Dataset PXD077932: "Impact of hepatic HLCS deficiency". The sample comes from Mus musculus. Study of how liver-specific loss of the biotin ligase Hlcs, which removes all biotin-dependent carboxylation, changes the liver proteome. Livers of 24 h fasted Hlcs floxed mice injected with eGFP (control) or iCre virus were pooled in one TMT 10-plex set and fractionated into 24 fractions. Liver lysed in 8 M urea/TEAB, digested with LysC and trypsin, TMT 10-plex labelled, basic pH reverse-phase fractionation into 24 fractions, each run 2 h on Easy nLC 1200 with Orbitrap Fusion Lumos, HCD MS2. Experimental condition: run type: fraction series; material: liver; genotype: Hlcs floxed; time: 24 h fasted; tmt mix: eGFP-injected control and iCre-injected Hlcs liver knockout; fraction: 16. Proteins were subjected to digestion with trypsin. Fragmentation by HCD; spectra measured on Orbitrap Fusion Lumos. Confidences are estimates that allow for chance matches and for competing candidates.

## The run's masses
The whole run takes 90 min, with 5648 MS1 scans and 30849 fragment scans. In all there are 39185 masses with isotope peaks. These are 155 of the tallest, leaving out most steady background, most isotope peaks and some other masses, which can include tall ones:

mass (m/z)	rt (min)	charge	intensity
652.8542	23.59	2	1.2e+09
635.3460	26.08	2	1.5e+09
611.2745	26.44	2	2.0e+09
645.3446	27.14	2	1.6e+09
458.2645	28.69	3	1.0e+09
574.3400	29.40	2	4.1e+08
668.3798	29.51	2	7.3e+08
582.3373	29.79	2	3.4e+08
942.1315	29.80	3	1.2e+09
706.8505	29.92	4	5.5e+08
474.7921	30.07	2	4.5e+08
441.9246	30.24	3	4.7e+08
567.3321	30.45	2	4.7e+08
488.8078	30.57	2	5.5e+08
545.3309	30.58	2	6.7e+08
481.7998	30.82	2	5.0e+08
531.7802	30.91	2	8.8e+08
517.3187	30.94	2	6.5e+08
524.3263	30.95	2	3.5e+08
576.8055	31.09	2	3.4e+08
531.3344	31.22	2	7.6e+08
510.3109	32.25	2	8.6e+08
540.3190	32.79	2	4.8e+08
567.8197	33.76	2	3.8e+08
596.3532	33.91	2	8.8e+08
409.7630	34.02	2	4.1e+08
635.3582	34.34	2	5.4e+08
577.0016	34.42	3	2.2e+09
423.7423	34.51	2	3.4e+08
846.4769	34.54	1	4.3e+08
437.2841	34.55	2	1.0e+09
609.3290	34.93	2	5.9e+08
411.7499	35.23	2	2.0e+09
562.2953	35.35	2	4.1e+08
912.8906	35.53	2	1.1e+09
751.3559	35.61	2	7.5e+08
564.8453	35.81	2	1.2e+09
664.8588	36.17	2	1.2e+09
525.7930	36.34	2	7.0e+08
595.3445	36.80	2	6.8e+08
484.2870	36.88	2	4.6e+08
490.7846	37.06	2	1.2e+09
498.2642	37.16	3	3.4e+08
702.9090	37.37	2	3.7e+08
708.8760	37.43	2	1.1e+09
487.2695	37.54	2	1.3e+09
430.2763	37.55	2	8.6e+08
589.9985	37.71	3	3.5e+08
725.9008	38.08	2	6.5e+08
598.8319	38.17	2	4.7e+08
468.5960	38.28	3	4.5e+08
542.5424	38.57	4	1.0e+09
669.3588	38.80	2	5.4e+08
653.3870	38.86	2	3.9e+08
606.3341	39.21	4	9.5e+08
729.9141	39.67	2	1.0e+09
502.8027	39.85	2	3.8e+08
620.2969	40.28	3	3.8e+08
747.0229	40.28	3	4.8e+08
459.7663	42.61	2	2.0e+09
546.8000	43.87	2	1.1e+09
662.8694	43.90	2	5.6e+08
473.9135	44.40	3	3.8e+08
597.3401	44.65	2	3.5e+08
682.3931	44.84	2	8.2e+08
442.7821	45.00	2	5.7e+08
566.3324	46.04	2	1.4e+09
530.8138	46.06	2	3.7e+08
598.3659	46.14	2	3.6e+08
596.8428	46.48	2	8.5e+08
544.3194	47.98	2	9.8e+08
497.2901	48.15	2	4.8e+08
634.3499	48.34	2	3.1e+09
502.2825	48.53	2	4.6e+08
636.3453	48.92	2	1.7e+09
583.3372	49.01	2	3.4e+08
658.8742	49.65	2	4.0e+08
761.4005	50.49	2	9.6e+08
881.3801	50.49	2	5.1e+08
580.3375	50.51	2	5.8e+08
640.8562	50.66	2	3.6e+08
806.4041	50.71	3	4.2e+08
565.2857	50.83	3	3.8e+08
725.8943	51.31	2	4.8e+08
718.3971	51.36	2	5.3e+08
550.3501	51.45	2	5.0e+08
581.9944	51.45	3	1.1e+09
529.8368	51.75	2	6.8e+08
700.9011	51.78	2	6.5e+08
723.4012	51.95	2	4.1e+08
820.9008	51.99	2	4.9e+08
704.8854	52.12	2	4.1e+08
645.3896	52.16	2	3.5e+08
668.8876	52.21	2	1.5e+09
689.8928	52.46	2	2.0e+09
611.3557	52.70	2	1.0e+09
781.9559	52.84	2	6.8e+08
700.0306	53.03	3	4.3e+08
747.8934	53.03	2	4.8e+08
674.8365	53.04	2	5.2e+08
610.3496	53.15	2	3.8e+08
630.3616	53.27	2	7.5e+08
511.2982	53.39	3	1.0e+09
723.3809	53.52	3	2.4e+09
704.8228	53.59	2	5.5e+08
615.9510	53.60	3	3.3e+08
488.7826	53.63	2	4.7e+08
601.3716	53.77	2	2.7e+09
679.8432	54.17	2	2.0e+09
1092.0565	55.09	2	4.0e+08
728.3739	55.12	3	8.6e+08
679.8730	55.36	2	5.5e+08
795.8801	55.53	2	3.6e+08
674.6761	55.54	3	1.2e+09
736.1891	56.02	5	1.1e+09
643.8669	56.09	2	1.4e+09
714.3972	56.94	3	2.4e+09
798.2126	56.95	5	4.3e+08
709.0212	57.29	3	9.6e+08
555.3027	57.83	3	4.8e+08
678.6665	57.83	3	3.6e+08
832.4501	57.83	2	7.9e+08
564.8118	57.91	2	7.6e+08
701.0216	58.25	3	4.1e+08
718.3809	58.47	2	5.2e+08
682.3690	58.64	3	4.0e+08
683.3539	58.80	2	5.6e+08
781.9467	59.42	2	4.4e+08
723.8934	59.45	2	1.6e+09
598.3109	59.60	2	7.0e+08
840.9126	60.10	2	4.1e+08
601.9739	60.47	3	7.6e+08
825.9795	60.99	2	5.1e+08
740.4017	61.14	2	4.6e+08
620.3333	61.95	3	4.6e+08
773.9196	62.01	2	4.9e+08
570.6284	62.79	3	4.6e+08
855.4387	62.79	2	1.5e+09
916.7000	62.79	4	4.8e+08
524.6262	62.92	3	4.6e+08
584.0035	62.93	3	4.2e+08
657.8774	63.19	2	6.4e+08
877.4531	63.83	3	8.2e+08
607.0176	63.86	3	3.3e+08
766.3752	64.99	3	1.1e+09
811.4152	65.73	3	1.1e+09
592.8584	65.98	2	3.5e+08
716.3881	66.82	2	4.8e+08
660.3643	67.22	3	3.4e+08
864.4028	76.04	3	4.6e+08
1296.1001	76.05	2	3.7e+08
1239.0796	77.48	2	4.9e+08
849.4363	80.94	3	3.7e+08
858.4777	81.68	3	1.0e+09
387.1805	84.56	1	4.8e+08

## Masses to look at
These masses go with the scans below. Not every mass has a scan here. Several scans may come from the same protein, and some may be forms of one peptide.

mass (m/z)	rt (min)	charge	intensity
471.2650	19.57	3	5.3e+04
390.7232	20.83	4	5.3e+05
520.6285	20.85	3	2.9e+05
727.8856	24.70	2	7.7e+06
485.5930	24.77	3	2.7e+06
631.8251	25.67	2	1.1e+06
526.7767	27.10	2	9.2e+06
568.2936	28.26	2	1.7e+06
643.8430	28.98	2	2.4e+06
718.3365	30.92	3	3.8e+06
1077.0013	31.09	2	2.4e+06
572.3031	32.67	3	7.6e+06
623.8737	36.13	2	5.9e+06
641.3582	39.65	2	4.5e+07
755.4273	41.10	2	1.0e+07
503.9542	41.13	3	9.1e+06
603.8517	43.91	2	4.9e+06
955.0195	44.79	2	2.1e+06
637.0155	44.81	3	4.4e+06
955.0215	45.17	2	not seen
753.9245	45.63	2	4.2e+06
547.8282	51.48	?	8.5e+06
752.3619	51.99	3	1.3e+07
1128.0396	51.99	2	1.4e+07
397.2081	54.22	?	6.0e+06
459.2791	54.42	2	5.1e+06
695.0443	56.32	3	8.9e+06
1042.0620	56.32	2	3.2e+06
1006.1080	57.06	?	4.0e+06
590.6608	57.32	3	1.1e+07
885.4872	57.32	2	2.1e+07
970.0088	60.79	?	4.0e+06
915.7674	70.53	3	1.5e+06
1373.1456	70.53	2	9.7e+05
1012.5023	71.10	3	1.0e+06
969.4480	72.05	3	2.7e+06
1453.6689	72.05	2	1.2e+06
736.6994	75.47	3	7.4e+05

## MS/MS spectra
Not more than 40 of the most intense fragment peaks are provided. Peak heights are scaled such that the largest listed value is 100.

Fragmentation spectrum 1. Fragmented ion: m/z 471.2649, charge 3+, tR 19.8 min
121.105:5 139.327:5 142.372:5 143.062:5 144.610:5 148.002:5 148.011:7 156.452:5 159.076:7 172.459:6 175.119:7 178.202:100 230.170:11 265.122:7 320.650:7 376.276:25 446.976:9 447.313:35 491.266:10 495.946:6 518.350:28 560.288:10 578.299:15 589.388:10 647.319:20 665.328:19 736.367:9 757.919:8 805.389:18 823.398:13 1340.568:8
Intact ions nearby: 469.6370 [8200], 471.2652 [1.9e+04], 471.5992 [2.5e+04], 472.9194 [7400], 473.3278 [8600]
What each peak is: nothing assigned
Candidate peptides: unassigned

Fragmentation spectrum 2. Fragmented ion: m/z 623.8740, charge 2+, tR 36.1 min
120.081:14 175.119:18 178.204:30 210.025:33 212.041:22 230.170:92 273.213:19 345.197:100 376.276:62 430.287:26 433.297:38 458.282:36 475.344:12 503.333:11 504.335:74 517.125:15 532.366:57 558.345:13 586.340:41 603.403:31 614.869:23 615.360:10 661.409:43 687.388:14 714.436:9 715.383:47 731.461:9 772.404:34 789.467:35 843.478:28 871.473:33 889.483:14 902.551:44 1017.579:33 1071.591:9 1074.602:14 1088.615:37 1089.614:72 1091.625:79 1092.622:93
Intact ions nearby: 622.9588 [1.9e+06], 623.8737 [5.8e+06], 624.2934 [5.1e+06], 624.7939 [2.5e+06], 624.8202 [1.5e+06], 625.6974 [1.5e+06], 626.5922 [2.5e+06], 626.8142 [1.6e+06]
What each peak is: 230.170 [tag ion], 345.197 [b1], 376.276 [y1], 430.287 [a2], 458.282 [b2], 475.344 [y2], 532.366 [y3], 558.345 [a3], 586.340 [b3], 614.869 [prec-H2O++], 615.360 [prec-NH3++], 661.409 [y4], 687.388 [a4], 715.383 [b4], 772.404 [b5], 789.467 [y5], 843.478 [a6], 871.473 [b6], 902.551 [y6]
Candidate peptides:
* (tmt)-DIQEGVK(tmt) [99%]
Source protein: Mitochondrial mRNA pseudouridine synthase Rpusd3 (Rpusd3, Q14AI6)

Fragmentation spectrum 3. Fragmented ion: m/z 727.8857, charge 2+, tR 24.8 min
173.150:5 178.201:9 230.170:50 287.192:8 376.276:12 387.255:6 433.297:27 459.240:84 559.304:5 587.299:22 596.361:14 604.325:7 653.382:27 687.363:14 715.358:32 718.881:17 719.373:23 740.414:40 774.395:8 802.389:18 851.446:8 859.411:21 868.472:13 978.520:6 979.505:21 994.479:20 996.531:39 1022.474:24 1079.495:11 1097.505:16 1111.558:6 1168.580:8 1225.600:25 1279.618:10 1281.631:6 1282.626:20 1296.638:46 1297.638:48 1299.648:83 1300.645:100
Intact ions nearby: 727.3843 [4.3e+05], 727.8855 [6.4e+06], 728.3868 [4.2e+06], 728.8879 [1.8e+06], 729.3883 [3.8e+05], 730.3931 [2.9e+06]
What each peak is: 230.170 [tag ion], 287.192 [b1], 376.276 [y1], 433.297 [y2], 459.240 [b3], 559.304 [a4], 587.299 [b4], 596.361 [y3], 653.382 [y4], 687.363 [a5], 715.358 [b5], 718.881 [prec-H2O++], 719.373 [prec-NH3++], 740.414 [y5], 774.395 [a6], 802.389 [b6], 851.446 [y6-NH3], 859.411 [b7], 868.472 [y6], 978.520 [y7-H2O], 979.505 [y7-NH3], 994.479 [a8], 996.531 [y7], 1022.474 [b8], 1079.495 [b9], 1111.558 [y8], 1168.580 [y9]
Candidate peptides:
* (tmt)-GGDQQSGYGK(tmt) [99%]
Source protein: Isoform 3 of Heterogeneous nuclear ribonucleoprotein D0 (Hnrnpd, Q60668-3)

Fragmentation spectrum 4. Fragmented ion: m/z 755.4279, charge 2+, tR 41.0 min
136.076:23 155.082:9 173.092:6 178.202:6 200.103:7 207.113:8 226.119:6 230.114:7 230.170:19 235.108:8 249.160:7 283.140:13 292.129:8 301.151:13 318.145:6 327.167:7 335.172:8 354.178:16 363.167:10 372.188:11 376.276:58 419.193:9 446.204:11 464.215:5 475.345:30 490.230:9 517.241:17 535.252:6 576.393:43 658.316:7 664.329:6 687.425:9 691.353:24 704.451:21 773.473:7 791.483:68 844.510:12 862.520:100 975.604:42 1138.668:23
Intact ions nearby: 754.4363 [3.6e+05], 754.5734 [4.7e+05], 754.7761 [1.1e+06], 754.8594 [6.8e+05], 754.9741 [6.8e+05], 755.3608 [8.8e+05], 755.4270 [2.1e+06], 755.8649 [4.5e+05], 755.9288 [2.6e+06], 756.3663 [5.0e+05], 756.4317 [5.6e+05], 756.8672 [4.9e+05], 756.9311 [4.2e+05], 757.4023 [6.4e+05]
What each peak is: 136.076 [imm(Y)], 155.082 [b2-H2O], 173.092 [b2], 200.103 [int(AGA)], 207.113 [int(AY-CO)], 226.119 [b3-H2O], 230.114 [int(QT)], 230.170 [tag ion], 235.108 [int(AY)], 283.140 [b4-H2O], 292.129 [int(GAY)], 301.151 [b4], 354.178 [b5-H2O], 363.167 [int(AGAY)], 372.188 [b5], 376.276 [y1], 475.345 [y2], 517.241 [b6-H2O], 535.252 [b6], 576.393 [y3], 687.425 [y4-NH3], 704.451 [y4], 773.473 [y5-H2O], 791.483 [y5], 844.510 [y6-H2O], 862.520 [y6], 975.604 [y7], 1138.668 [y8]
Candidate peptides:
* ATAGAYIASQTVK(tmt) [99%]
Source protein: Proteasome subunit beta type-5 (Psmb5, O55234)

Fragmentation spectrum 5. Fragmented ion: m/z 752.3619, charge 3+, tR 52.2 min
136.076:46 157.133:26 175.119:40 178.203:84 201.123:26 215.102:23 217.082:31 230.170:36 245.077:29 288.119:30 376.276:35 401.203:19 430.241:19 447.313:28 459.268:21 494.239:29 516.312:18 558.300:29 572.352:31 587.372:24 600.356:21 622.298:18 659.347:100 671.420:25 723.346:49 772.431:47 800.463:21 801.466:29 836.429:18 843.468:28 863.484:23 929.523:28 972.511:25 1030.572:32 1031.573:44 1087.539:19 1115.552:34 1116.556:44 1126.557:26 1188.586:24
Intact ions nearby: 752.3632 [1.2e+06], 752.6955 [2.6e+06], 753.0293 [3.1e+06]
What each peak is: 175.119 [y1], 201.123 [b2], 401.203 [b4], 430.241 [y4-CH4SO], 494.239 [y4], 558.300 [y5-CH4SO], 622.298 [y5], 659.347 [y6-CH4SO], 723.346 [y6], 772.431 [y7-CH4SO], 836.429 [y7], 843.468 [y8-CH4SO], 972.511 [y9-CH4SO], 1087.539 [y10-CH4SO], 1188.586 [y11-CH4SO]
Candidate peptides:
* LSEAVTSESVTDEAITQTM(ox)AR [90%]
Source protein: Threonine synthase-like 2 (Thnsl2, Q80W22)

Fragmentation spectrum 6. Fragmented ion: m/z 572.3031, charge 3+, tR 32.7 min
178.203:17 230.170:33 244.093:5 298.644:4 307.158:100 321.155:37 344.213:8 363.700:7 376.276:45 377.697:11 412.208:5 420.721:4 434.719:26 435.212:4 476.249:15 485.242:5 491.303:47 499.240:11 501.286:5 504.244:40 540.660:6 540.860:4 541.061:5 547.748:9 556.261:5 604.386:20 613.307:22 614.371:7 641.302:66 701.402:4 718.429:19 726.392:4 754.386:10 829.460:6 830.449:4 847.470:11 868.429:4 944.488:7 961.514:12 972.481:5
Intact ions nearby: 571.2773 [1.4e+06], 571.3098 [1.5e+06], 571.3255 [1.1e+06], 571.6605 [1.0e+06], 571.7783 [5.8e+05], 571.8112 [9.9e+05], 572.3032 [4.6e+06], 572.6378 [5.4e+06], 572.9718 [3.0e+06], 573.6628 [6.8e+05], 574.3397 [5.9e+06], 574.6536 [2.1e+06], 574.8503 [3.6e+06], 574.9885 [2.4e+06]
What each peak is: 230.170 [tag ion], 244.093 [int(NE)], 321.155 [b3++], 344.213 [b1], 376.276 [y1], 377.697 [b4++], 434.719 [b5++], 476.249 [a2], 491.303 [y2], 499.240 [b6++], 504.244 [b2], 547.748 [b7-NH3++], 556.261 [b7++], 604.386 [y3], 613.307 [a3], 641.302 [b3], 701.402 [y4-NH3], 718.429 [y4], 726.392 [a4], 754.386 [b4], 829.460 [y5-H2O], 830.449 [y5-NH3], 847.470 [y5], 868.429 [b5], 944.488 [y6-NH3], 961.514 [y6]
Candidate peptides:
* (tmt)-NC(cam)HLNENIDK(tmt) [99%]
Source protein: Isopentenyl-diphosphate Delta-isomerase 1 (Idi1, P58044)

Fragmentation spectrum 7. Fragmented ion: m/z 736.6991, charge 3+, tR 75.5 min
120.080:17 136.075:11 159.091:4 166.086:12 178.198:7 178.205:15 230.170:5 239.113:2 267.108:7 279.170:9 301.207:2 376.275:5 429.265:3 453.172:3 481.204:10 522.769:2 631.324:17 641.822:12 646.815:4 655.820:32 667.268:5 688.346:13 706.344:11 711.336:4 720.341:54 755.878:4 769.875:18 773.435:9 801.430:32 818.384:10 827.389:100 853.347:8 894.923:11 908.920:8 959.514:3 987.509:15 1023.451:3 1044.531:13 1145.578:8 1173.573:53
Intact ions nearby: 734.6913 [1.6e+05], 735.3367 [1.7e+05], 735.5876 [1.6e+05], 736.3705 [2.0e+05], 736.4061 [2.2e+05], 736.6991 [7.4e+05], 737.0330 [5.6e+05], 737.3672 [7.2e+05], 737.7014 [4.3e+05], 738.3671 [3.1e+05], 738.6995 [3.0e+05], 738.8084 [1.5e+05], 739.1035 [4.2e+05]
What each peak is: 120.080 [imm(F)], 136.075 [imm(Y)], 159.091 [imm(W)], 166.086 [y1], 230.170 [tag ion], 239.113 [int(EH-CO)], 267.108 [int(EH)], 279.170 [y2], 301.207 [b1], 429.265 [b2], 453.172 [int(GEHE)], 481.204 [int(HEVD)], 631.324 [b4], 646.815 [b10-H2O++], 655.820 [b10++], 688.346 [b5], 711.336 [b11-H2O++], 720.341 [b11++], 769.875 [b12++], 773.435 [a6], 801.430 [b6], 818.384 [b13-H2O++], 827.389 [b13++], 908.920 [b14++], 959.514 [a7], 987.509 [b7], 1044.531 [b8], 1145.578 [a9], 1173.573 [b9]
Candidate peptides:
* (tmt)-AQSDGIWGEHEVDYILF [99%]
Source protein: Isopentenyl-diphosphate Delta-isomerase 1 (Idi1, P58044)

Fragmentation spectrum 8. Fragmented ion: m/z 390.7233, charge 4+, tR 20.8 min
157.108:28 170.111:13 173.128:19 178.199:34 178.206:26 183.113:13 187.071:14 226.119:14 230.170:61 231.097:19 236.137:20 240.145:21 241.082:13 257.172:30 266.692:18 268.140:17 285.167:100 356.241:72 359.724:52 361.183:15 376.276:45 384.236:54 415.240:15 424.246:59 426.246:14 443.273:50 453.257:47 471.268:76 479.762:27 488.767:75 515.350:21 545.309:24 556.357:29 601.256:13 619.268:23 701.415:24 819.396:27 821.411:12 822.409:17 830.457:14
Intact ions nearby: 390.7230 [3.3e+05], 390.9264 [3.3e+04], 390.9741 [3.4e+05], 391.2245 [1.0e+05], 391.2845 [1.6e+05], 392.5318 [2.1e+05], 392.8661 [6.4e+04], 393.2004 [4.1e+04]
What each peak is: 187.071 [int(EG)], 230.170 [tag ion], 236.137 [b4++], 257.172 [a2], 266.692 [y2++], 268.140 [b2-NH3], 285.167 [b2], 356.241 [a3], 359.724 [y4++], 376.276 [y1], 384.236 [b3], 415.240 [y5-H2O++], 424.246 [y5++], 443.273 [a4], 453.257 [b4-H2O], 471.268 [b4], 479.762 [y6-H2O++], 488.767 [y6++], 515.350 [y2-NH3], 545.309 [y7++], 701.415 [y4-NH3], 830.457 [y5-NH3]
Candidate peptides:
* RQVSIEEGERK(tmt) [99%]
Source protein: Ras-related protein Rab-6A (Rab6a, P35279)

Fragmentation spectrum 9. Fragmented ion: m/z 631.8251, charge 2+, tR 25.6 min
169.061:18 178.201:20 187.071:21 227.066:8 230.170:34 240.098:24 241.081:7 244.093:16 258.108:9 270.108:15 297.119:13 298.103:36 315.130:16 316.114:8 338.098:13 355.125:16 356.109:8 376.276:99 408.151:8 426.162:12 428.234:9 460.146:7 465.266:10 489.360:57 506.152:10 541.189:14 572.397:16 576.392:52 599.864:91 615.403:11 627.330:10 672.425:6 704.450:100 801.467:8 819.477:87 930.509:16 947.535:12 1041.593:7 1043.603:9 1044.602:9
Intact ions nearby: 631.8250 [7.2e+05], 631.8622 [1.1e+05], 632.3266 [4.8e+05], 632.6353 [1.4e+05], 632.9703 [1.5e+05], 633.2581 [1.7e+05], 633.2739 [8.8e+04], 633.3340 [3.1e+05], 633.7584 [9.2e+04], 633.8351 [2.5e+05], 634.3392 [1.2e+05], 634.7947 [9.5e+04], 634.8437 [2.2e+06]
What each peak is: 169.061 [b2-H2O], 187.071 [b2], 230.170 [tag ion], 240.098 [int(EQ-H2O)], 244.093 [int(QD)], 258.108 [int(EQ)], 297.119 [int(GEQ-H2O)], 298.103 [b3-H2O], 315.130 [int(GEQ)], 316.114 [b3], 376.276 [y1], 426.162 [b4-H2O], 465.266 [y7-H2O++], 489.360 [y2], 541.189 [b5-H2O], 576.392 [y3], 615.403 [y4-H2O], 704.450 [y5], 801.467 [y6-H2O], 819.477 [y6], 930.509 [y7-NH3], 947.535 [y7]
Candidate peptides:
* EGEQDAGSLK(tmt) [99%]
Source protein: Zinc finger CCCH domain-containing protein 4 (Zc3h4, Q6ZPZ3)

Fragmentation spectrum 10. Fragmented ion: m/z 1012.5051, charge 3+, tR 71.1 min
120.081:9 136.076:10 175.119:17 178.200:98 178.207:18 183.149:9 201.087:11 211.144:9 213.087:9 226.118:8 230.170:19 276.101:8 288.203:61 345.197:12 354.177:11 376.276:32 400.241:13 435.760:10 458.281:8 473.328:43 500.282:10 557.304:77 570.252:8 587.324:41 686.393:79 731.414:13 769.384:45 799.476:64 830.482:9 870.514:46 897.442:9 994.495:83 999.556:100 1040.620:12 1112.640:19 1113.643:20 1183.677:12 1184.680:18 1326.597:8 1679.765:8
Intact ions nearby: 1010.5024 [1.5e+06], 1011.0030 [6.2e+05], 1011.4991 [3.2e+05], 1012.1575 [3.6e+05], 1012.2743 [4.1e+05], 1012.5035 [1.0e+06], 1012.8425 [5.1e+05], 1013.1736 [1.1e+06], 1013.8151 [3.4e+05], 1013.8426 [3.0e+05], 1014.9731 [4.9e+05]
What each peak is: 175.119 [y1], 201.087 [int(AE)], 213.087 [int(DP)], 226.118 [int(PAG)], 230.170 [tag ion], 288.203 [y2], 345.197 [b1], 354.177 [int(PAGQ)], 458.281 [b2], 500.282 [y4], 557.304 [y5], 570.252 [int(PAGQTD)], 587.324 [b3], 686.393 [b4], 769.384 [y7], 799.476 [b5], 870.514 [b6], 897.442 [y9], 994.495 [y10], 999.556 [b7], 1112.640 [b8], 1113.643 [b8 isotope], 1183.677 [b9], 1184.680 [b9 isotope]
Candidate peptides:
* (tmt)-DLEVLAEIASSPAGQTDDPGAPDGPDLR [99%]
Source protein: Protein VAC14 homolog (Vac14, Q80WQ2)

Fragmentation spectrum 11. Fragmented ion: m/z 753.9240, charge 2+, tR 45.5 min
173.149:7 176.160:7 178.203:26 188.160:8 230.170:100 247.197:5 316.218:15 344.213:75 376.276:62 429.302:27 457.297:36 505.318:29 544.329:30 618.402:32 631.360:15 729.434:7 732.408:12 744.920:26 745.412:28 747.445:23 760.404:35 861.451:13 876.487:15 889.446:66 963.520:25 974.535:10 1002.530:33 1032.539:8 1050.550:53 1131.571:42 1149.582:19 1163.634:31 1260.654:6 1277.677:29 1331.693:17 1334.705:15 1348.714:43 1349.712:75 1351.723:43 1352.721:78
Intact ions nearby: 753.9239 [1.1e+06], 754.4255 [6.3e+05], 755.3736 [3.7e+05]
What each peak is: 230.170 [tag ion], 316.218 [a1], 344.213 [b1], 376.276 [y1], 429.302 [a2], 457.297 [b2], 505.318 [y2], 544.329 [b3], 618.402 [y3], 631.360 [b4], 729.434 [y4-H2O], 732.408 [a5], 744.920 [prec-H2O++], 745.412 [prec-NH3++], 747.445 [y4], 760.404 [b5], 861.451 [a6], 876.487 [y5], 889.446 [b6], 963.520 [y6], 974.535 [a7], 1002.530 [b7], 1032.539 [y7-H2O], 1050.550 [y7], 1131.571 [b8], 1163.634 [y8]
Candidate peptides:
* (tmt)-NLSSEELEK(tmt) [99%]
Source protein: Kynurenine formamidase (Afmid, Q8K4H1)

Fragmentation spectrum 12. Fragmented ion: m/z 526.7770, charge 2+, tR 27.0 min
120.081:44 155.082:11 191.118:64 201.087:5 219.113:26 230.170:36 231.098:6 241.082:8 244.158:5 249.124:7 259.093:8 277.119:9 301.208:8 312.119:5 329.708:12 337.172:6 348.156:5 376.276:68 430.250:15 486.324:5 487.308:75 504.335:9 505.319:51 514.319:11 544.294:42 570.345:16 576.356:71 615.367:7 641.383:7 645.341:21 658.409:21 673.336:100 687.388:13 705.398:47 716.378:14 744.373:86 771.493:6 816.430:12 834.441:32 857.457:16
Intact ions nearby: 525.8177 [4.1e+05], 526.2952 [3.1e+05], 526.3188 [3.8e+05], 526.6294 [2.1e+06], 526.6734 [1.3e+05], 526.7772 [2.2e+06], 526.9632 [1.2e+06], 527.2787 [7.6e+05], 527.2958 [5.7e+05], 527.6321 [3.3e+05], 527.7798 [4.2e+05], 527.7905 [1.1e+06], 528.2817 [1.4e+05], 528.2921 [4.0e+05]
What each peak is: 120.081 [imm(F)], 191.118 [a2], 201.087 [int(EA)], 219.113 [b2], 230.170 [tag ion], 231.098 [int(EE-CO)], 241.082 [int(EE-H2O)], 249.124 [int(FE-CO)], 259.093 [int(EE)], 277.119 [int(FE)], 348.156 [b3], 376.276 [y1], 487.308 [y2-H2O], 505.319 [y2], 576.356 [y3], 687.388 [y4-H2O], 705.398 [y4], 816.430 [y5-H2O], 834.441 [y5]
Candidate peptides:
* AFEEAEK(tmt) [99%]
Source protein: Transitional endoplasmic reticulum ATPase (Vcp, Q01853)

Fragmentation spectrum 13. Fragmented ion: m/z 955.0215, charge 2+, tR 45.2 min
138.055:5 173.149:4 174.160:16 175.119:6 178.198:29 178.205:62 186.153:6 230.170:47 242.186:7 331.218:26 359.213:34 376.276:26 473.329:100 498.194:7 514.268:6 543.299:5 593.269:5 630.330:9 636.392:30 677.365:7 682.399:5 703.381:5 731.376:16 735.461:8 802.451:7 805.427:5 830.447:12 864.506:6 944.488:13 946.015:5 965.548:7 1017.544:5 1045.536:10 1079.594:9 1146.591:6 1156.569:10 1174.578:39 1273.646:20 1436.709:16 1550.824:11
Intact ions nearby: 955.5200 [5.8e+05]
What each peak is: 230.170 [tag ion], 331.218 [a1], 359.213 [b1], 376.276 [y1], 473.329 [y2], 543.299 [b3], 630.330 [b4], 636.392 [y3], 703.381 [a5], 731.376 [b5], 735.461 [y4], 802.451 [a6], 830.447 [b6], 864.506 [y5], 944.488 [b7], 946.015 [prec-H2O++], 965.548 [y6], 1017.544 [a8], 1045.536 [b8], 1079.594 [y7], 1146.591 [a9], 1156.569 [b9-H2O], 1174.578 [b9], 1273.646 [b10], 1436.709 [b11], 1550.824 [y12]
Candidate peptides:
* (tmt)-EPSSTVNTEVYPK(tmt) [99%]
Source protein: Synaptosomal-associated protein 29 (Snap29, Q9ERB0)

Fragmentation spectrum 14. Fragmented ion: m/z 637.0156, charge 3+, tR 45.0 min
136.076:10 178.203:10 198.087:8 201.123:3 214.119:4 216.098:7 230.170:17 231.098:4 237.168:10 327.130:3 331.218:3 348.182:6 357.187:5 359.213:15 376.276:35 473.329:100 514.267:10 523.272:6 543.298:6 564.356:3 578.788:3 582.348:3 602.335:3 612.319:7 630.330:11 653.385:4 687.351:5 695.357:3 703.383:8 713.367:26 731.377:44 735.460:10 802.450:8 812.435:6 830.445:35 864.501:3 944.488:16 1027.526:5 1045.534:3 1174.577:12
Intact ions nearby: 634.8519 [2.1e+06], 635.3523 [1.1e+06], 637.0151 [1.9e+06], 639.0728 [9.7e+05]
Same neutral mass as scan 13, in a different charge state and at about the same time. Shared peaks include that scan's b6, b7, b8, b9, y1, y2, y4 and y5.
What each peak is: 136.076 [imm(Y)], 198.087 [int(NT-H2O)], 201.123 [int(TV)], 214.119 [int(VN)], 216.098 [int(NT)], 230.170 [tag ion], 231.098 [int(TE)], 237.168 [y2++], 331.218 [a1], 359.213 [b1], 376.276 [y1], 473.329 [y2], 543.298 [b3], 602.335 [a4], 612.319 [b4-H2O], 630.330 [b4], 703.383 [a5], 713.367 [b5-H2O], 731.377 [b5], 735.460 [y4], 802.450 [a6], 812.435 [b6-H2O], 830.445 [b6], 864.501 [y5], 944.488 [b7], 1027.526 [b8-H2O], 1045.534 [b8], 1174.577 [b9]
Candidate peptides:
* (tmt)-EPSSTVNTEVYPK(tmt) [99%]
Source protein: Synaptosomal-associated protein 29 (Snap29, Q9ERB0)

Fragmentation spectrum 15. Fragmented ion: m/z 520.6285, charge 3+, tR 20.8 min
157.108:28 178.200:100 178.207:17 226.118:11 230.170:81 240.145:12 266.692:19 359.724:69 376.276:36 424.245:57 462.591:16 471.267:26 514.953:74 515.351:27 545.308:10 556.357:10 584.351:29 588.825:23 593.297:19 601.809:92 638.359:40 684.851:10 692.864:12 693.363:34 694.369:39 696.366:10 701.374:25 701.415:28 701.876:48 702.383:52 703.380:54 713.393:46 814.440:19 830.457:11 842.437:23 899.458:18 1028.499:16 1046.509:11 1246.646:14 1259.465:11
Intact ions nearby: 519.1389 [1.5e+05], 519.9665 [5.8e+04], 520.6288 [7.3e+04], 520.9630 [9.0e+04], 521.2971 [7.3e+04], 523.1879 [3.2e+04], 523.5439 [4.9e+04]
Same neutral mass as scan 8, at another charge and at about the same time. Shared peaks include scan 8's b4, y1, y2++, y4++, y5++ and y7++.
What each peak is: 230.170 [tag ion], 266.692 [y2++], 359.724 [y4++], 376.276 [y1], 424.245 [y5++], 471.267 [b4], 514.953 [prec-NH3+++], 515.351 [y2-NH3], 545.308 [y7++], 556.357 [a5], 584.351 [b5], 588.825 [y8++], 638.359 [y9++], 696.366 [b6-NH3], 701.415 [y4-NH3], 702.383 [y10++], 713.393 [b6], 814.440 [a7], 830.457 [y5-NH3], 842.437 [b7], 899.458 [b8], 1028.499 [b9]
Candidate peptides:
* RQVSIEEGERK(tmt) [99%]
Source protein: Ras-related protein Rab-6A (Rab6a, P35279)

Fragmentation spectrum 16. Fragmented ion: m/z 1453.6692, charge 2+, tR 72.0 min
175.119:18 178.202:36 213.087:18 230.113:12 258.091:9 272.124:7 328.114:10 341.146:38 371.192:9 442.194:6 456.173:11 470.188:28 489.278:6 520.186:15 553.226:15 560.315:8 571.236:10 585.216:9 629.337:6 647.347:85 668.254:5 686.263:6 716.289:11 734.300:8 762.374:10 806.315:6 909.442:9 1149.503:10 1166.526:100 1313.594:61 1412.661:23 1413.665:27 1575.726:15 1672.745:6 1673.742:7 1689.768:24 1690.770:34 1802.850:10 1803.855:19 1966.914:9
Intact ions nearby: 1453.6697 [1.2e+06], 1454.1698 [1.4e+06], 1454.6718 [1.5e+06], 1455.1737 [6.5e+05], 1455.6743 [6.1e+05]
What each peak is: 175.119 [y1], 213.087 [int(DP)], 258.091 [int(PC(cam))], 272.124 [int(GVD)], 328.114 [int(DPD)], 341.146 [int(PDQ)], 371.192 [b4], 456.173 [int(DPDQ)], 470.188 [int(PDQE)], 489.278 [y4], 520.186 [int(PC(cam)FD)], 560.315 [y5], 571.236 [int(PDQET)], 629.337 [y6-H2O], 647.347 [y6], 734.300 [int(PDQETY)], 762.374 [y7], 909.442 [y8], 1149.503 [y10-NH3], 1166.526 [y10], 1313.594 [y11], 1412.661 [y12], 1413.665 [y12 isotope], 1575.726 [y13], 1672.745 [y14-NH3], 1673.742 [y14-NH3 isotope], 1689.768 [y14], 1690.770 [y14 isotope], 1802.850 [y15], 1803.855 [y15 isotope]
Candidate peptides:
* VGVDPDQETYINYVFPC(cam)FDSAQSVR [99%]
Source protein: Leucine-rich PPR motif-containing protein, mitochondrial (Lrpprc, Q6PB66)

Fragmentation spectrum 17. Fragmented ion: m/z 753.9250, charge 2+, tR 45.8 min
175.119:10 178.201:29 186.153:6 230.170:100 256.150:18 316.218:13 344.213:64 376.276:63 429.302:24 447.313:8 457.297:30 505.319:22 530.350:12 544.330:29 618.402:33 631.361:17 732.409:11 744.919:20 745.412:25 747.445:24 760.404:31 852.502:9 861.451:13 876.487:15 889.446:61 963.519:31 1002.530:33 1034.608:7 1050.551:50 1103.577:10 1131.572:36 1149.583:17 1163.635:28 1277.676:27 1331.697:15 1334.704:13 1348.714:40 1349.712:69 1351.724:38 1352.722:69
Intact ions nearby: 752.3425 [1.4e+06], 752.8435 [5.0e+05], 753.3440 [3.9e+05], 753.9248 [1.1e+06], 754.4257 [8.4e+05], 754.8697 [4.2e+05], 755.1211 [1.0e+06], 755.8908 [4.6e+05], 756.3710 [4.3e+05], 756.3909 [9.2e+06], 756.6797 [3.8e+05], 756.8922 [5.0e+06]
The same precursor as scan 11 and at about the same time. Shared peaks include that scan's y1, y2, y3, y4, y5, y6, y7 and y8.
What each peak is: 230.170 [tag ion], 316.218 [a1], 344.213 [b1], 376.276 [y1], 429.302 [a2], 457.297 [b2], 505.319 [y2], 544.330 [b3], 618.402 [y3], 631.361 [b4], 732.409 [a5], 744.919 [prec-H2O++], 745.412 [prec-NH3++], 747.445 [y4], 760.404 [b5], 861.451 [a6], 876.487 [y5], 889.446 [b6], 963.519 [y6], 1002.530 [b7], 1050.551 [y7], 1103.577 [a8], 1131.572 [b8], 1163.635 [y8]
Candidate peptides:
* (tmt)-NLSSEELEK(tmt) [99%]
Source protein: Kynurenine formamidase (Afmid, Q8K4H1)

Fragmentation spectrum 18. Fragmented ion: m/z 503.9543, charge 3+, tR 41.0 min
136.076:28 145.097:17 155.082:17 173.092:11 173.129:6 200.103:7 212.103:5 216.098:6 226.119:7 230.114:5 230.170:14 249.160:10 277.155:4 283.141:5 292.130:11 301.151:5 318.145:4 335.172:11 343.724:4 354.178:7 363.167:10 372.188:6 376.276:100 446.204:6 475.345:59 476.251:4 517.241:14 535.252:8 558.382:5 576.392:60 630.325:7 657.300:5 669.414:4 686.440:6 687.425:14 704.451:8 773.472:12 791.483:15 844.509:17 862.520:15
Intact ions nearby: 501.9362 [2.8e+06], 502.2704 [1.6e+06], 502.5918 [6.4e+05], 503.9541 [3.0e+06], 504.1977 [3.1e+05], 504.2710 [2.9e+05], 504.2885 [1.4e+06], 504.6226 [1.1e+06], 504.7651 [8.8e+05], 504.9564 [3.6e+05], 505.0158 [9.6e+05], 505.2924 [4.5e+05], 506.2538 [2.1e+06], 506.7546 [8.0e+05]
Same neutral mass as scan 4, at another charge and at about the same time. The peaks in common include that scan's b5, b6, y1, y2, y3, y4, y5 and y6.
What each peak is: 136.076 [imm(Y)], 145.097 [a2], 155.082 [b2-H2O], 173.092 [b2], 200.103 [int(AGA)], 212.103 [int(QT-H2O)], 216.098 [int(SQ)], 226.119 [b3-H2O], 230.114 [int(QT)], 230.170 [tag ion], 249.160 [int(YI-CO)], 277.155 [int(YI)], 283.141 [b4-H2O], 292.130 [int(GAY)], 301.151 [b4], 343.724 [y4-H2O++], 354.178 [b5-H2O], 363.167 [int(AGAY)], 372.188 [b5], 376.276 [y1], 475.345 [y2], 517.241 [b6-H2O], 535.252 [b6], 558.382 [y3-H2O], 576.392 [y3], 630.325 [b7-H2O], 686.440 [y4-H2O], 687.425 [y4-NH3], 704.451 [y4], 773.472 [y5-H2O], 791.483 [y5], 844.509 [y6-H2O], 862.520 [y6]
Candidate peptides:
* ATAGAYIASQTVK(tmt) [99%]
Source protein: Proteasome subunit beta type-5 (Psmb5, O55234)

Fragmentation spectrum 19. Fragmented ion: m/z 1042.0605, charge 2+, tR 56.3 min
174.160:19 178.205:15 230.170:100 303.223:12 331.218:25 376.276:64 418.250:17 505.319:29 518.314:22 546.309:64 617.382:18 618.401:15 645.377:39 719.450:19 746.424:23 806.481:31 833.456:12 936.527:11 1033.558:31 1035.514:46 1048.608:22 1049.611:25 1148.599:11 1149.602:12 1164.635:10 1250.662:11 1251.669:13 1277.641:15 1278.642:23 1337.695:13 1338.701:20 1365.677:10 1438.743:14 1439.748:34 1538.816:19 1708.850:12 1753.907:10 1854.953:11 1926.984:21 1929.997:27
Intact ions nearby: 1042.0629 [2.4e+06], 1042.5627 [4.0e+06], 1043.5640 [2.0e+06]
What each peak is: 230.170 [tag ion], 303.223 [a1], 331.218 [b1], 376.276 [y1], 418.250 [b2], 505.319 [y2], 518.314 [a3], 546.309 [b3], 617.382 [a4], 618.401 [y3], 645.377 [b4], 719.450 [y4], 746.424 [b5], 806.481 [y5], 833.456 [b6], 1035.514 [b8], 1048.608 [y7], 1049.611 [y7 isotope], 1148.599 [b9], 1149.602 [b9 isotope], 1250.662 [y9], 1251.669 [y9 isotope], 1277.641 [b10], 1337.695 [y10], 1338.701 [y10 isotope], 1438.743 [y11]
Candidate peptides:
* (tmt)-TSQVTSSDLESTLEK(tmt) [99%]
Source protein: Leucine-rich PPR motif-containing protein, mitochondrial (Lrpprc, Q6PB66)

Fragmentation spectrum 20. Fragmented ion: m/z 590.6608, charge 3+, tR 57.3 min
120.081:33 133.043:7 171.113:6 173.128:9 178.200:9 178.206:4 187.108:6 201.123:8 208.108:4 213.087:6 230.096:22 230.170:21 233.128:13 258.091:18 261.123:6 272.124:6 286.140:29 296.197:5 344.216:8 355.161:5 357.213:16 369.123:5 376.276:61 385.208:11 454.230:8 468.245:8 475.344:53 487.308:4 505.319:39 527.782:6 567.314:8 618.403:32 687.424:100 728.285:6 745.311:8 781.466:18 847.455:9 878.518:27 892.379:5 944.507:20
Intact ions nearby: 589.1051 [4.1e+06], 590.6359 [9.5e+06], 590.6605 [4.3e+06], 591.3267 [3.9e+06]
What each peak is: 133.043 [imm(C(cam))], 171.113 [b2], 173.128 [int(IS-CO)], 201.123 [int(IS)], 213.087 [int(PD)], 230.096 [int(PC(cam)-CO)], 230.170 [tag ion], 258.091 [int(PC(cam))], 272.124 [int(GDV)], 286.140 [b3], 344.216 [y4++], 357.213 [a4], 376.276 [y1], 385.208 [b4], 475.344 [y2], 527.782 [y7-H2O++], 567.314 [b6-H2O], 687.424 [y4], 847.455 [y5], 944.507 [y6]
Candidate peptides:
* LGDVISIQPC(cam)PDVK(tmt) [99%]
Source protein: Transitional endoplasmic reticulum ATPase (Vcp, Q01853)

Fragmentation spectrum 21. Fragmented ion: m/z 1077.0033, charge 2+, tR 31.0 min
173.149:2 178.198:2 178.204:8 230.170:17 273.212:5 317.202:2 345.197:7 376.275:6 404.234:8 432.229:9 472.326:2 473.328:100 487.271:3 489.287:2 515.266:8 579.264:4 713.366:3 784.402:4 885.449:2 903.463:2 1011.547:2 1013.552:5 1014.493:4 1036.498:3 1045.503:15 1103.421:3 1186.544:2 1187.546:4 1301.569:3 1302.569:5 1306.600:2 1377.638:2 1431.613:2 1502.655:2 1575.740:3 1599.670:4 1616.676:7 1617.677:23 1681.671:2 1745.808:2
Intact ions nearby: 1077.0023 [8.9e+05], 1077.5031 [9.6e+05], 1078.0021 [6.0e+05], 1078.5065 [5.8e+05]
What each peak is: 230.170 [tag ion], 317.202 [a1], 345.197 [b1], 376.275 [y1], 404.234 [a2], 432.229 [b2], 473.328 [y2], 515.266 [b3-CH4SO], 579.264 [b3], 713.366 [b5-CH4SO], 784.402 [b6-CH4SO], 885.449 [y6-H2O], 903.463 [y6], 1014.493 [b8-CH4SO], 1186.544 [y9-H2O], 1301.569 [b11-CH4SO], 1302.569 [b11-CH4SO isotope], 1616.676 [b14-CH4SO]
Candidate peptides:
* (tmt)-DSM(ox)PTATEGDDEADPK(tmt) [90%]
Source protein: Selenocysteine-specific elongation factor (Eefsec, Q9JHW4)

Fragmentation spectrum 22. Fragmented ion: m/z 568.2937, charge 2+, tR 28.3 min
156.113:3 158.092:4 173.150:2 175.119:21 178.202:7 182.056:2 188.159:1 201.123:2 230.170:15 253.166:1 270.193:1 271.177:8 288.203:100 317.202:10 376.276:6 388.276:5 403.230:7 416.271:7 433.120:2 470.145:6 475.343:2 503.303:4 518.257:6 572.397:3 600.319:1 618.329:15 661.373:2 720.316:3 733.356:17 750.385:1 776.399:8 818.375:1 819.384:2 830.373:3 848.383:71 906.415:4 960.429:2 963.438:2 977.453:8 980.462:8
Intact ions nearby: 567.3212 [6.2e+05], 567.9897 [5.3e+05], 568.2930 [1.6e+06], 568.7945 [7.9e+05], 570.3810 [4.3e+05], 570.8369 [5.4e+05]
What each peak is: 158.092 [y1-NH3], 175.119 [y1], 230.170 [tag ion], 270.193 [y2-H2O], 271.177 [y2-NH3], 288.203 [y2], 317.202 [b1], 388.276 [a2], 403.230 [y3], 416.271 [b2], 433.120 [int(SDN(deam)D)], 503.303 [b3], 518.257 [y4], 600.319 [b4-H2O], 618.329 [b4], 720.316 [y6], 733.356 [b5], 819.384 [y7], 830.373 [b6-H2O], 848.383 [b6]
Candidate peptides:
* (tmt)-SVSDN(deam)DIR [99%]
Source protein: Transitional endoplasmic reticulum ATPase (Vcp, Q01853)

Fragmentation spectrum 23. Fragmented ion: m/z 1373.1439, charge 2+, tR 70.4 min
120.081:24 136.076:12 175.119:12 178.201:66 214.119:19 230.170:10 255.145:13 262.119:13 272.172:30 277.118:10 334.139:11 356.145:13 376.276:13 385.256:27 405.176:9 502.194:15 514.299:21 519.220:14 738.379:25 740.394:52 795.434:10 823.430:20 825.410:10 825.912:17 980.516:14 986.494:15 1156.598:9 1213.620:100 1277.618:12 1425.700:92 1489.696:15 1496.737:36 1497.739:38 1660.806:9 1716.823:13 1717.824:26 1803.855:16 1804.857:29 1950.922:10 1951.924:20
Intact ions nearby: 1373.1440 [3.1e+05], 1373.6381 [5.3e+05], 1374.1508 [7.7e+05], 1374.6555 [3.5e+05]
What each peak is: 120.081 [imm(F)], 136.076 [imm(Y)], 175.119 [y1], 214.119 [b2], 255.145 [y2-NH3], 272.172 [y2], 334.139 [int(FEG)], 356.145 [int(PEE)], 385.256 [y3], 405.176 [int(FEGA)], 514.299 [y4], 740.394 [y6], 823.430 [y7-CH4SO], 986.494 [y8-CH4SO], 1156.598 [y10-CH4SO], 1213.620 [y11-CH4SO], 1277.618 [y11], 1425.700 [y13-CH4SO], 1489.696 [y13], 1496.737 [y14-CH4SO], 1497.739 [y14-CH4SO isotope], 1716.823 [y16-CH4SO], 1717.824 [y16-CH4SO isotope], 1803.855 [y17-CH4SO], 1804.857 [y17-CH4SO isotope], 1950.922 [y18-CH4SO], 1951.924 [y18-CH4SO isotope]
Candidate peptides:
* VNFEGALFSGYAPDGGLYM(ox)PEELPR [90%]
Source protein: Threonine synthase-like 2 (Thnsl2, Q80W22)

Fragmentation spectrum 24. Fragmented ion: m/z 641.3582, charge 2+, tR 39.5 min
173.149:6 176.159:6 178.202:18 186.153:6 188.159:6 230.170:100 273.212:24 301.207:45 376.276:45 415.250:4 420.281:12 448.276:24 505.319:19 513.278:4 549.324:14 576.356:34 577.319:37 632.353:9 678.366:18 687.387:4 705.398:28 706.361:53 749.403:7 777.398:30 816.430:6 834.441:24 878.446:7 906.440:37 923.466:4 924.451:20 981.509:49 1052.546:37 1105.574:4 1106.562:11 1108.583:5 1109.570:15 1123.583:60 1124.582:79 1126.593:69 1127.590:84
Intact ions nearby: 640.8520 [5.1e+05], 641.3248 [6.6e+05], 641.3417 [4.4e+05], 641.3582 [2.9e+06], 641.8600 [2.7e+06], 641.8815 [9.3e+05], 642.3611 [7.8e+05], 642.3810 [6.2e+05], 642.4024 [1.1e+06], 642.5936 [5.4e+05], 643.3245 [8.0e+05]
Compared with scan 12, this peptide measures about 229.16 Da heavier. The peaks in common include scan 12's y1, y2, y3, y4 and y5. Moved by the same mass: that scan's b2 to 448.276, b3 to 577.319.
What each peak is: 230.170 [tag ion], 273.212 [a1], 301.207 [b1], 376.276 [y1], 420.281 [a2], 448.276 [b2], 505.319 [y2], 549.324 [a3], 576.356 [y3], 577.319 [b3], 632.353 [prec-H2O++], 678.366 [a4], 687.387 [y4-H2O], 705.398 [y4], 706.361 [b4], 749.403 [a5], 777.398 [b5], 816.430 [y5-H2O], 834.441 [y5], 878.446 [a6], 906.440 [b6], 981.509 [y6]
Candidate peptides:
* (tmt)-AFEEAEK(tmt) [99%]
Source protein: Transitional endoplasmic reticulum ATPase (Vcp, Q01853)

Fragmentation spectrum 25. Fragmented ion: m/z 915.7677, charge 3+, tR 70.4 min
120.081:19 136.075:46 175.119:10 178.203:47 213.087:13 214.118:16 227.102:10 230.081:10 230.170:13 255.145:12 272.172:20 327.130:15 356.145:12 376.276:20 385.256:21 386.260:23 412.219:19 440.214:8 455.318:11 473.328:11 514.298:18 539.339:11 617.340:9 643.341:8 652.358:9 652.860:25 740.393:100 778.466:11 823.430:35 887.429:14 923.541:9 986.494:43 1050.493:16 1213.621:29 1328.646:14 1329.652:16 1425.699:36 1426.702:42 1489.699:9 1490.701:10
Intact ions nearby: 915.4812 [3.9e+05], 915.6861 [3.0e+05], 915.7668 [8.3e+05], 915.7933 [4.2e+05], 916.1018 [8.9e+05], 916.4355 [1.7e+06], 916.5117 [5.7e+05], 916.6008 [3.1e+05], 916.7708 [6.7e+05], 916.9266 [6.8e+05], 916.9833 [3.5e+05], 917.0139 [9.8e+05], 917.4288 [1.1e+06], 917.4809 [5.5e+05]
Same neutral mass as scan 23, in a different charge state and at about the same time. Recurring here: that scan's b2, y1, y2, y3, y4, y6 and y13.
What each peak is: 120.081 [imm(F)], 136.075 [imm(Y)], 175.119 [y1], 214.118 [b2], 255.145 [y2-NH3], 272.172 [y2], 327.130 [int(PDGG)], 356.145 [int(PEE)], 385.256 [y3], 440.214 [int(PDGGL)], 514.298 [y4], 643.341 [y5], 740.393 [y6], 823.430 [y7-CH4SO], 887.429 [y7], 986.494 [y8-CH4SO], 1050.493 [y8], 1213.621 [y11-CH4SO], 1328.646 [y12-CH4SO], 1329.652 [y12-CH4SO isotope], 1425.699 [y13-CH4SO], 1426.702 [y13-CH4SO isotope], 1489.699 [y13], 1490.701 [y13 isotope]
Candidate peptides:
* VNFEGALFSGYAPDGGLYM(ox)PEELPR [90%]
Source protein: Threonine synthase-like 2 (Thnsl2, Q80W22)

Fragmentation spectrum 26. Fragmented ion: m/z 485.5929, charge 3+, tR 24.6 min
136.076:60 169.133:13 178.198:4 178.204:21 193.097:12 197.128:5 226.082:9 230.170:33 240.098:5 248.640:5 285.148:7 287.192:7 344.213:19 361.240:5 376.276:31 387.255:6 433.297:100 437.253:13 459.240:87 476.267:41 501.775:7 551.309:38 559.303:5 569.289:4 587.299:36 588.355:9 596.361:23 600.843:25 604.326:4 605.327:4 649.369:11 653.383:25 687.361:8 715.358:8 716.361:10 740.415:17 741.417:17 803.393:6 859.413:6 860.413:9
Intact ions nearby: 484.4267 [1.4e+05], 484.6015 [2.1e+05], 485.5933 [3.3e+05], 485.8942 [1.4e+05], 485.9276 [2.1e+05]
The same neutral mass as scan 3, at another charge and at about the same time. The peaks in common include that scan's b4, b5, b7, y1, y2, y3, y4 and y5.
What each peak is: 136.076 [imm(Y)], 230.170 [tag ion], 287.192 [b1], 344.213 [b2], 376.276 [y1], 433.297 [y2], 459.240 [b3], 559.303 [a4], 569.289 [b4-H2O], 587.299 [b4], 596.361 [y3], 653.383 [y4], 687.361 [a5], 715.358 [b5], 740.415 [y5], 859.413 [b7]
Candidate peptides:
* (tmt)-GGDQQSGYGK(tmt) [99%]
Source protein: Isoform 3 of Heterogeneous nuclear ribonucleoprotein D0 (Hnrnpd, Q60668-3)

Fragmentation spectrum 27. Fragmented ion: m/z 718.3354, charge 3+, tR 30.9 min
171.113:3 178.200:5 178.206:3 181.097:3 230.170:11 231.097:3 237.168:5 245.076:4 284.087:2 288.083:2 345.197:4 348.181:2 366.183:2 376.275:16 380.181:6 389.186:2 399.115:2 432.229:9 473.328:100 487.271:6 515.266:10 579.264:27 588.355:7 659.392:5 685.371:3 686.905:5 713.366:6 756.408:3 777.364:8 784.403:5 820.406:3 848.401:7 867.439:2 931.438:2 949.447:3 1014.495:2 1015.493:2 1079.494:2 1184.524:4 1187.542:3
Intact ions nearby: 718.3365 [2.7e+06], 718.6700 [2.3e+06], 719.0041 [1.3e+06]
Same neutral mass as scan 21, in a different charge state and at about the same time. Recurring here: scan 21's b1, b2, b3, y1 and y2.
What each peak is: 230.170 [tag ion], 231.097 [int(TE)], 237.168 [y2++], 245.076 [int(DE)], 288.083 [int(GDD)], 345.197 [b1], 376.275 [y1], 432.229 [b2], 473.328 [y2], 515.266 [b3-CH4SO], 579.264 [b3], 588.355 [y3], 659.392 [y4], 713.366 [b5-CH4SO], 777.364 [b5], 784.403 [b6-CH4SO], 820.406 [a6], 848.401 [b6], 931.438 [b7-H2O], 949.447 [b7], 1014.495 [b8-CH4SO], 1015.493 [b8-CH4SO isotope]
Candidate peptides:
* (tmt)-DSM(ox)PTATEGDDEADPK(tmt) [99%]
Source protein: Selenocysteine-specific elongation factor (Eefsec, Q9JHW4)

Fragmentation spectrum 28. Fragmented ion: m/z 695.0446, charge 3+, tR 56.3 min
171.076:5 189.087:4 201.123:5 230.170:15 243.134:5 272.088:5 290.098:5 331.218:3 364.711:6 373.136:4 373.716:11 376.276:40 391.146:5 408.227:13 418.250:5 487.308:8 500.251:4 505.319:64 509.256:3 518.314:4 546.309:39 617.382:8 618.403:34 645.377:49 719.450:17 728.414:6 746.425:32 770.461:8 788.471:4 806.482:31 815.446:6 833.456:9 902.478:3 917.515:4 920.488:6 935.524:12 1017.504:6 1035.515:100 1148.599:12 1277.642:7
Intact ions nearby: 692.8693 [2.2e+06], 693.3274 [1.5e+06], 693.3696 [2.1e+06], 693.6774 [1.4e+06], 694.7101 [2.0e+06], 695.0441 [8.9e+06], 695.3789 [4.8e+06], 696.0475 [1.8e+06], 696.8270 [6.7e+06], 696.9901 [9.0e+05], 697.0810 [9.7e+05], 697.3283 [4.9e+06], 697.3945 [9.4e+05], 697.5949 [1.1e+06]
Same neutral mass as scan 19, in a different charge state and at about the same time. The peaks in common include that scan's b8, b9, b10, y1, y2, y3, y4 and y5.
What each peak is: 171.076 [int(TS-H2O)], 189.087 [int(TS)], 201.123 [int(VT)], 230.170 [tag ion], 243.134 [int(LE)], 272.088 [int(SSD-H2O)], 290.098 [int(SSD)], 331.218 [b1], 376.276 [y1], 391.146 [int(TSSD)], 418.250 [b2], 487.308 [y2-H2O], 505.319 [y2], 518.314 [a3], 546.309 [b3], 617.382 [a4], 618.403 [y3], 645.377 [b4], 719.450 [y4], 728.414 [b5-H2O], 746.425 [b5], 788.471 [y5-H2O], 806.482 [y5], 815.446 [b6-H2O], 833.456 [b6], 902.478 [b7-H2O], 917.515 [y6-H2O], 920.488 [b7], 935.524 [y6], 1017.504 [b8-H2O], 1035.515 [b8], 1148.599 [b9], 1277.642 [b10]
Candidate peptides:
* (tmt)-TSQVTSSDLESTLEK(tmt) [99%]
Source protein: Leucine-rich PPR motif-containing protein, mitochondrial (Lrpprc, Q6PB66)

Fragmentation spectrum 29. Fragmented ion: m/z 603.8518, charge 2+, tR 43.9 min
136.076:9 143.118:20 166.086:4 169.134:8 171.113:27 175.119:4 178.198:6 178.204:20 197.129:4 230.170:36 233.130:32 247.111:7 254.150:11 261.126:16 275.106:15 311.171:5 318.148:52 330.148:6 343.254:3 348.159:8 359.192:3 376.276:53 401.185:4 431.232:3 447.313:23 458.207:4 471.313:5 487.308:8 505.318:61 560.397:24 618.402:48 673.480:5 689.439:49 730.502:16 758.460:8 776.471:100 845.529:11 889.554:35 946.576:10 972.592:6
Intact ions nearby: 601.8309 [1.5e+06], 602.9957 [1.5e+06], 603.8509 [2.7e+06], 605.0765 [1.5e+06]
What each peak is: 143.118 [a2], 171.113 [b2], 230.170 [tag ion], 233.130 [int(M(ox)I-CO)], 247.111 [int(VM(ox))], 254.150 [b3-CH4SO], 261.126 [int(M(ox)I)], 318.148 [b3], 330.148 [int(M(ox)IS-H2O)], 348.159 [int(M(ox)IS)], 376.276 [y1], 431.232 [b4], 487.308 [y2-H2O], 505.318 [y2], 618.402 [y3], 689.439 [y4], 758.460 [y5-H2O], 776.471 [y5], 889.554 [y6], 972.592 [y7-CH4SO]
Candidate peptides:
* AVM(ox)ISAIEK(tmt) [99%]
Source protein: Splicing factor 3B subunit 3 (Sf3b3, Q921M3)

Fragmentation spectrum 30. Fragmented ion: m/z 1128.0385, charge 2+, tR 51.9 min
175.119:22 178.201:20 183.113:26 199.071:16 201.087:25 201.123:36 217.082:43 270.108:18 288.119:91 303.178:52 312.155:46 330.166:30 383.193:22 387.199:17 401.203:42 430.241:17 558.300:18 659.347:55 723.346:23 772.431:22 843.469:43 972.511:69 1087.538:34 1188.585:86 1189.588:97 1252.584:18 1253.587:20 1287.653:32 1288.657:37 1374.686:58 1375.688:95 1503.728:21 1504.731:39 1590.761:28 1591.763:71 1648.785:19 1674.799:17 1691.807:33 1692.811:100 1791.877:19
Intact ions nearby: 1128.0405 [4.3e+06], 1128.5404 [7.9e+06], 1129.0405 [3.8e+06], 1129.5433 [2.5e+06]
Same neutral mass as scan 5, in a different charge state and at about the same time. Recurring here: scan 5's b2, b4, y1 and y6.
What each peak is: 175.119 [y1], 183.113 [b2-H2O], 201.123 [b2], 312.155 [b3-H2O], 330.166 [b3], 383.193 [b4-H2O], 401.203 [b4], 430.241 [y4-CH4SO], 558.300 [y5-CH4SO], 659.347 [y6-CH4SO], 723.346 [y6], 772.431 [y7-CH4SO], 843.469 [y8-CH4SO], 972.511 [y9-CH4SO], 1087.538 [y10-CH4SO], 1188.585 [y11-CH4SO], 1189.588 [y11-CH4SO isotope], 1252.584 [y11], 1253.587 [y11 isotope], 1287.653 [y12-CH4SO], 1288.657 [y12-CH4SO isotope], 1374.686 [y13-CH4SO], 1375.688 [y13-CH4SO isotope], 1503.728 [y14-CH4SO], 1590.761 [y15-CH4SO], 1691.807 [y16-CH4SO]
Candidate peptides:
* LSEAVTSESVTDEAITQTM(ox)AR [90%]
Source protein: Threonine synthase-like 2 (Thnsl2, Q80W22)

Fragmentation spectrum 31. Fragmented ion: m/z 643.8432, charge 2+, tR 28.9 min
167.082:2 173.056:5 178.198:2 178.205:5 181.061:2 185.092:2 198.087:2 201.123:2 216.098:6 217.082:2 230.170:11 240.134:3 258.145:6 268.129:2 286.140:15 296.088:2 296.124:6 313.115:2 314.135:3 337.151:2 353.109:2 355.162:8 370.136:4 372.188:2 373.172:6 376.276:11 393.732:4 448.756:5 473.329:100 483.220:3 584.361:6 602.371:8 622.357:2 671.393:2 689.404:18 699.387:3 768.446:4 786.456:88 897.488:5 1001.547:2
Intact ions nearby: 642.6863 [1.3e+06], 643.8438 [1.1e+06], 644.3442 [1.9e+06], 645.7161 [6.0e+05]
What each peak is: 167.082 [int(PS-H2O)], 173.056 [b2], 185.092 [int(PS)], 198.087 [int(SQ-H2O)], 201.123 [int(LS)], 216.098 [int(SQ)], 217.082 [int(SE)], 230.170 [tag ion], 258.145 [a3], 268.129 [b3-H2O], 286.140 [b3], 296.124 [int(PSE-H2O)], 314.135 [int(PSE)], 355.162 [b4-H2O], 373.172 [b4], 376.276 [y1], 393.732 [y5++], 448.756 [y6-H2O++], 473.329 [y2], 483.220 [b5-H2O], 584.361 [y3-H2O], 602.371 [y3], 671.393 [y4-H2O], 689.404 [y4], 768.446 [y5-H2O], 786.456 [y5], 897.488 [y6-NH3], 1001.547 [y7]
Candidate peptides:
* DGLSQPSEPK(tmt) [99%]
Source protein: Nucleolar RNA helicase 2 (Ddx21, Q9JIK5)

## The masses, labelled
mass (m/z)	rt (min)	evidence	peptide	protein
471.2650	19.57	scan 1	no label	-
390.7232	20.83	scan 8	RQVSIEEGERK(tmt)	Rab6a
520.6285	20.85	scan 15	RQVSIEEGERK(tmt)	Rab6a
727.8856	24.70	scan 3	(tmt)-GGDQQSGYGK(tmt)	Hnrnpd
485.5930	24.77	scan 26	(tmt)-GGDQQSGYGK(tmt)	Hnrnpd
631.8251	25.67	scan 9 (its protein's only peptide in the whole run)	EGEQDAGSLK(tmt)	Zc3h4 (rests on one peptide)
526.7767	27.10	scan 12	AFEEAEK(tmt)	Vcp
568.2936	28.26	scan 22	(tmt)-SVSDN(deam)DIR	Vcp
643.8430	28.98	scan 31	DGLSQPSEPK(tmt)	Ddx21
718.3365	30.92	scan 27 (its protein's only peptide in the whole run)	(tmt)-DSM(ox)PTATEGDDEADPK(tmt)	Eefsec (rests on one peptide)
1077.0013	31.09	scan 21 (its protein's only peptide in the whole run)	(tmt)-DSM(ox)PTATEGDDEADPK(tmt)	Eefsec (rests on one peptide)
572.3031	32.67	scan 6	(tmt)-NC(cam)HLNENIDK(tmt)	Idi1
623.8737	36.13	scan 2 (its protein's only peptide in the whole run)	(tmt)-DIQEGVK(tmt)	Rpusd3 (rests on one peptide)
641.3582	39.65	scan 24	(tmt)-AFEEAEK(tmt)	Vcp
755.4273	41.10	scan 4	ATAGAYIASQTVK(tmt)	Psmb5
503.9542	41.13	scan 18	ATAGAYIASQTVK(tmt)	Psmb5
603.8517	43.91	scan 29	AVM(ox)ISAIEK(tmt)	Sf3b3
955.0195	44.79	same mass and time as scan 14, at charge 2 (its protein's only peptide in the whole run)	(tmt)-EPSSTVNTEVYPK(tmt)	Snap29 (rests on one peptide)
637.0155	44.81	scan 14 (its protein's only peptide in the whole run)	(tmt)-EPSSTVNTEVYPK(tmt)	Snap29 (rests on one peptide)
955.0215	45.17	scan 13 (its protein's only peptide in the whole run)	(tmt)-EPSSTVNTEVYPK(tmt)	Snap29 (rests on one peptide)
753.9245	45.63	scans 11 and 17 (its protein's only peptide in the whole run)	(tmt)-NLSSEELEK(tmt)	Afmid (rests on one peptide)
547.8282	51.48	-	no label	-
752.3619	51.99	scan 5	LSEAVTSESVTDEAITQTM(ox)AR	Thnsl2
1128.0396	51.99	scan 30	LSEAVTSESVTDEAITQTM(ox)AR	Thnsl2
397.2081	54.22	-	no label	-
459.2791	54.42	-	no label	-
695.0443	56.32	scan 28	(tmt)-TSQVTSSDLESTLEK(tmt)	Lrpprc
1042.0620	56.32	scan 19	(tmt)-TSQVTSSDLESTLEK(tmt)	Lrpprc
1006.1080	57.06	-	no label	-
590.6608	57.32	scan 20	LGDVISIQPC(cam)PDVK(tmt)	Vcp
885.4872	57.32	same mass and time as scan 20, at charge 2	LGDVISIQPC(cam)PDVK(tmt)	Vcp
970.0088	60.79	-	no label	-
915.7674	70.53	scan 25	VNFEGALFSGYAPDGGLYM(ox)PEELPR	Thnsl2
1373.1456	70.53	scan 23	VNFEGALFSGYAPDGGLYM(ox)PEELPR	Thnsl2
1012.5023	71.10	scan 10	(tmt)-DLEVLAEIASSPAGQTDDPGAPDGPDLR	Vac14
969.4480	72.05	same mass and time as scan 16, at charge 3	VGVDPDQETYINYVFPC(cam)FDSAQSVR	Lrpprc
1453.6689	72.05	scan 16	VGVDPDQETYINYVFPC(cam)FDSAQSVR	Lrpprc
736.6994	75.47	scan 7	(tmt)-AQSDGIWGEHEVDYILF	Idi1

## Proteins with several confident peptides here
- Scans 5, 23, 25 and 30: 2 peptides of Threonine synthase-like 2 (Thnsl2, Q80W22). These scans cover residues 13-37 and 360-380 of its 483 residues.
- Scans 6 and 7: 2 peptides of Isopentenyl-diphosphate Delta-isomerase 1 (Idi1, P58044). These scans cover residues 38-47 and 138-154 of its 227 residues.
- Scans 12, 20, 22 and 24: 3 peptides of Transitional endoplasmic reticulum ATPase (Vcp, Q01853). These scans cover residues 96-109, 289-295 and 746-753 of its 806 residues.
- Scans 16, 19 and 28: 2 peptides of Leucine-rich PPR motif-containing protein, mitochondrial (Lrpprc, Q6PB66). These scans cover residues 467-491 and 655-669 of its 1392 residues.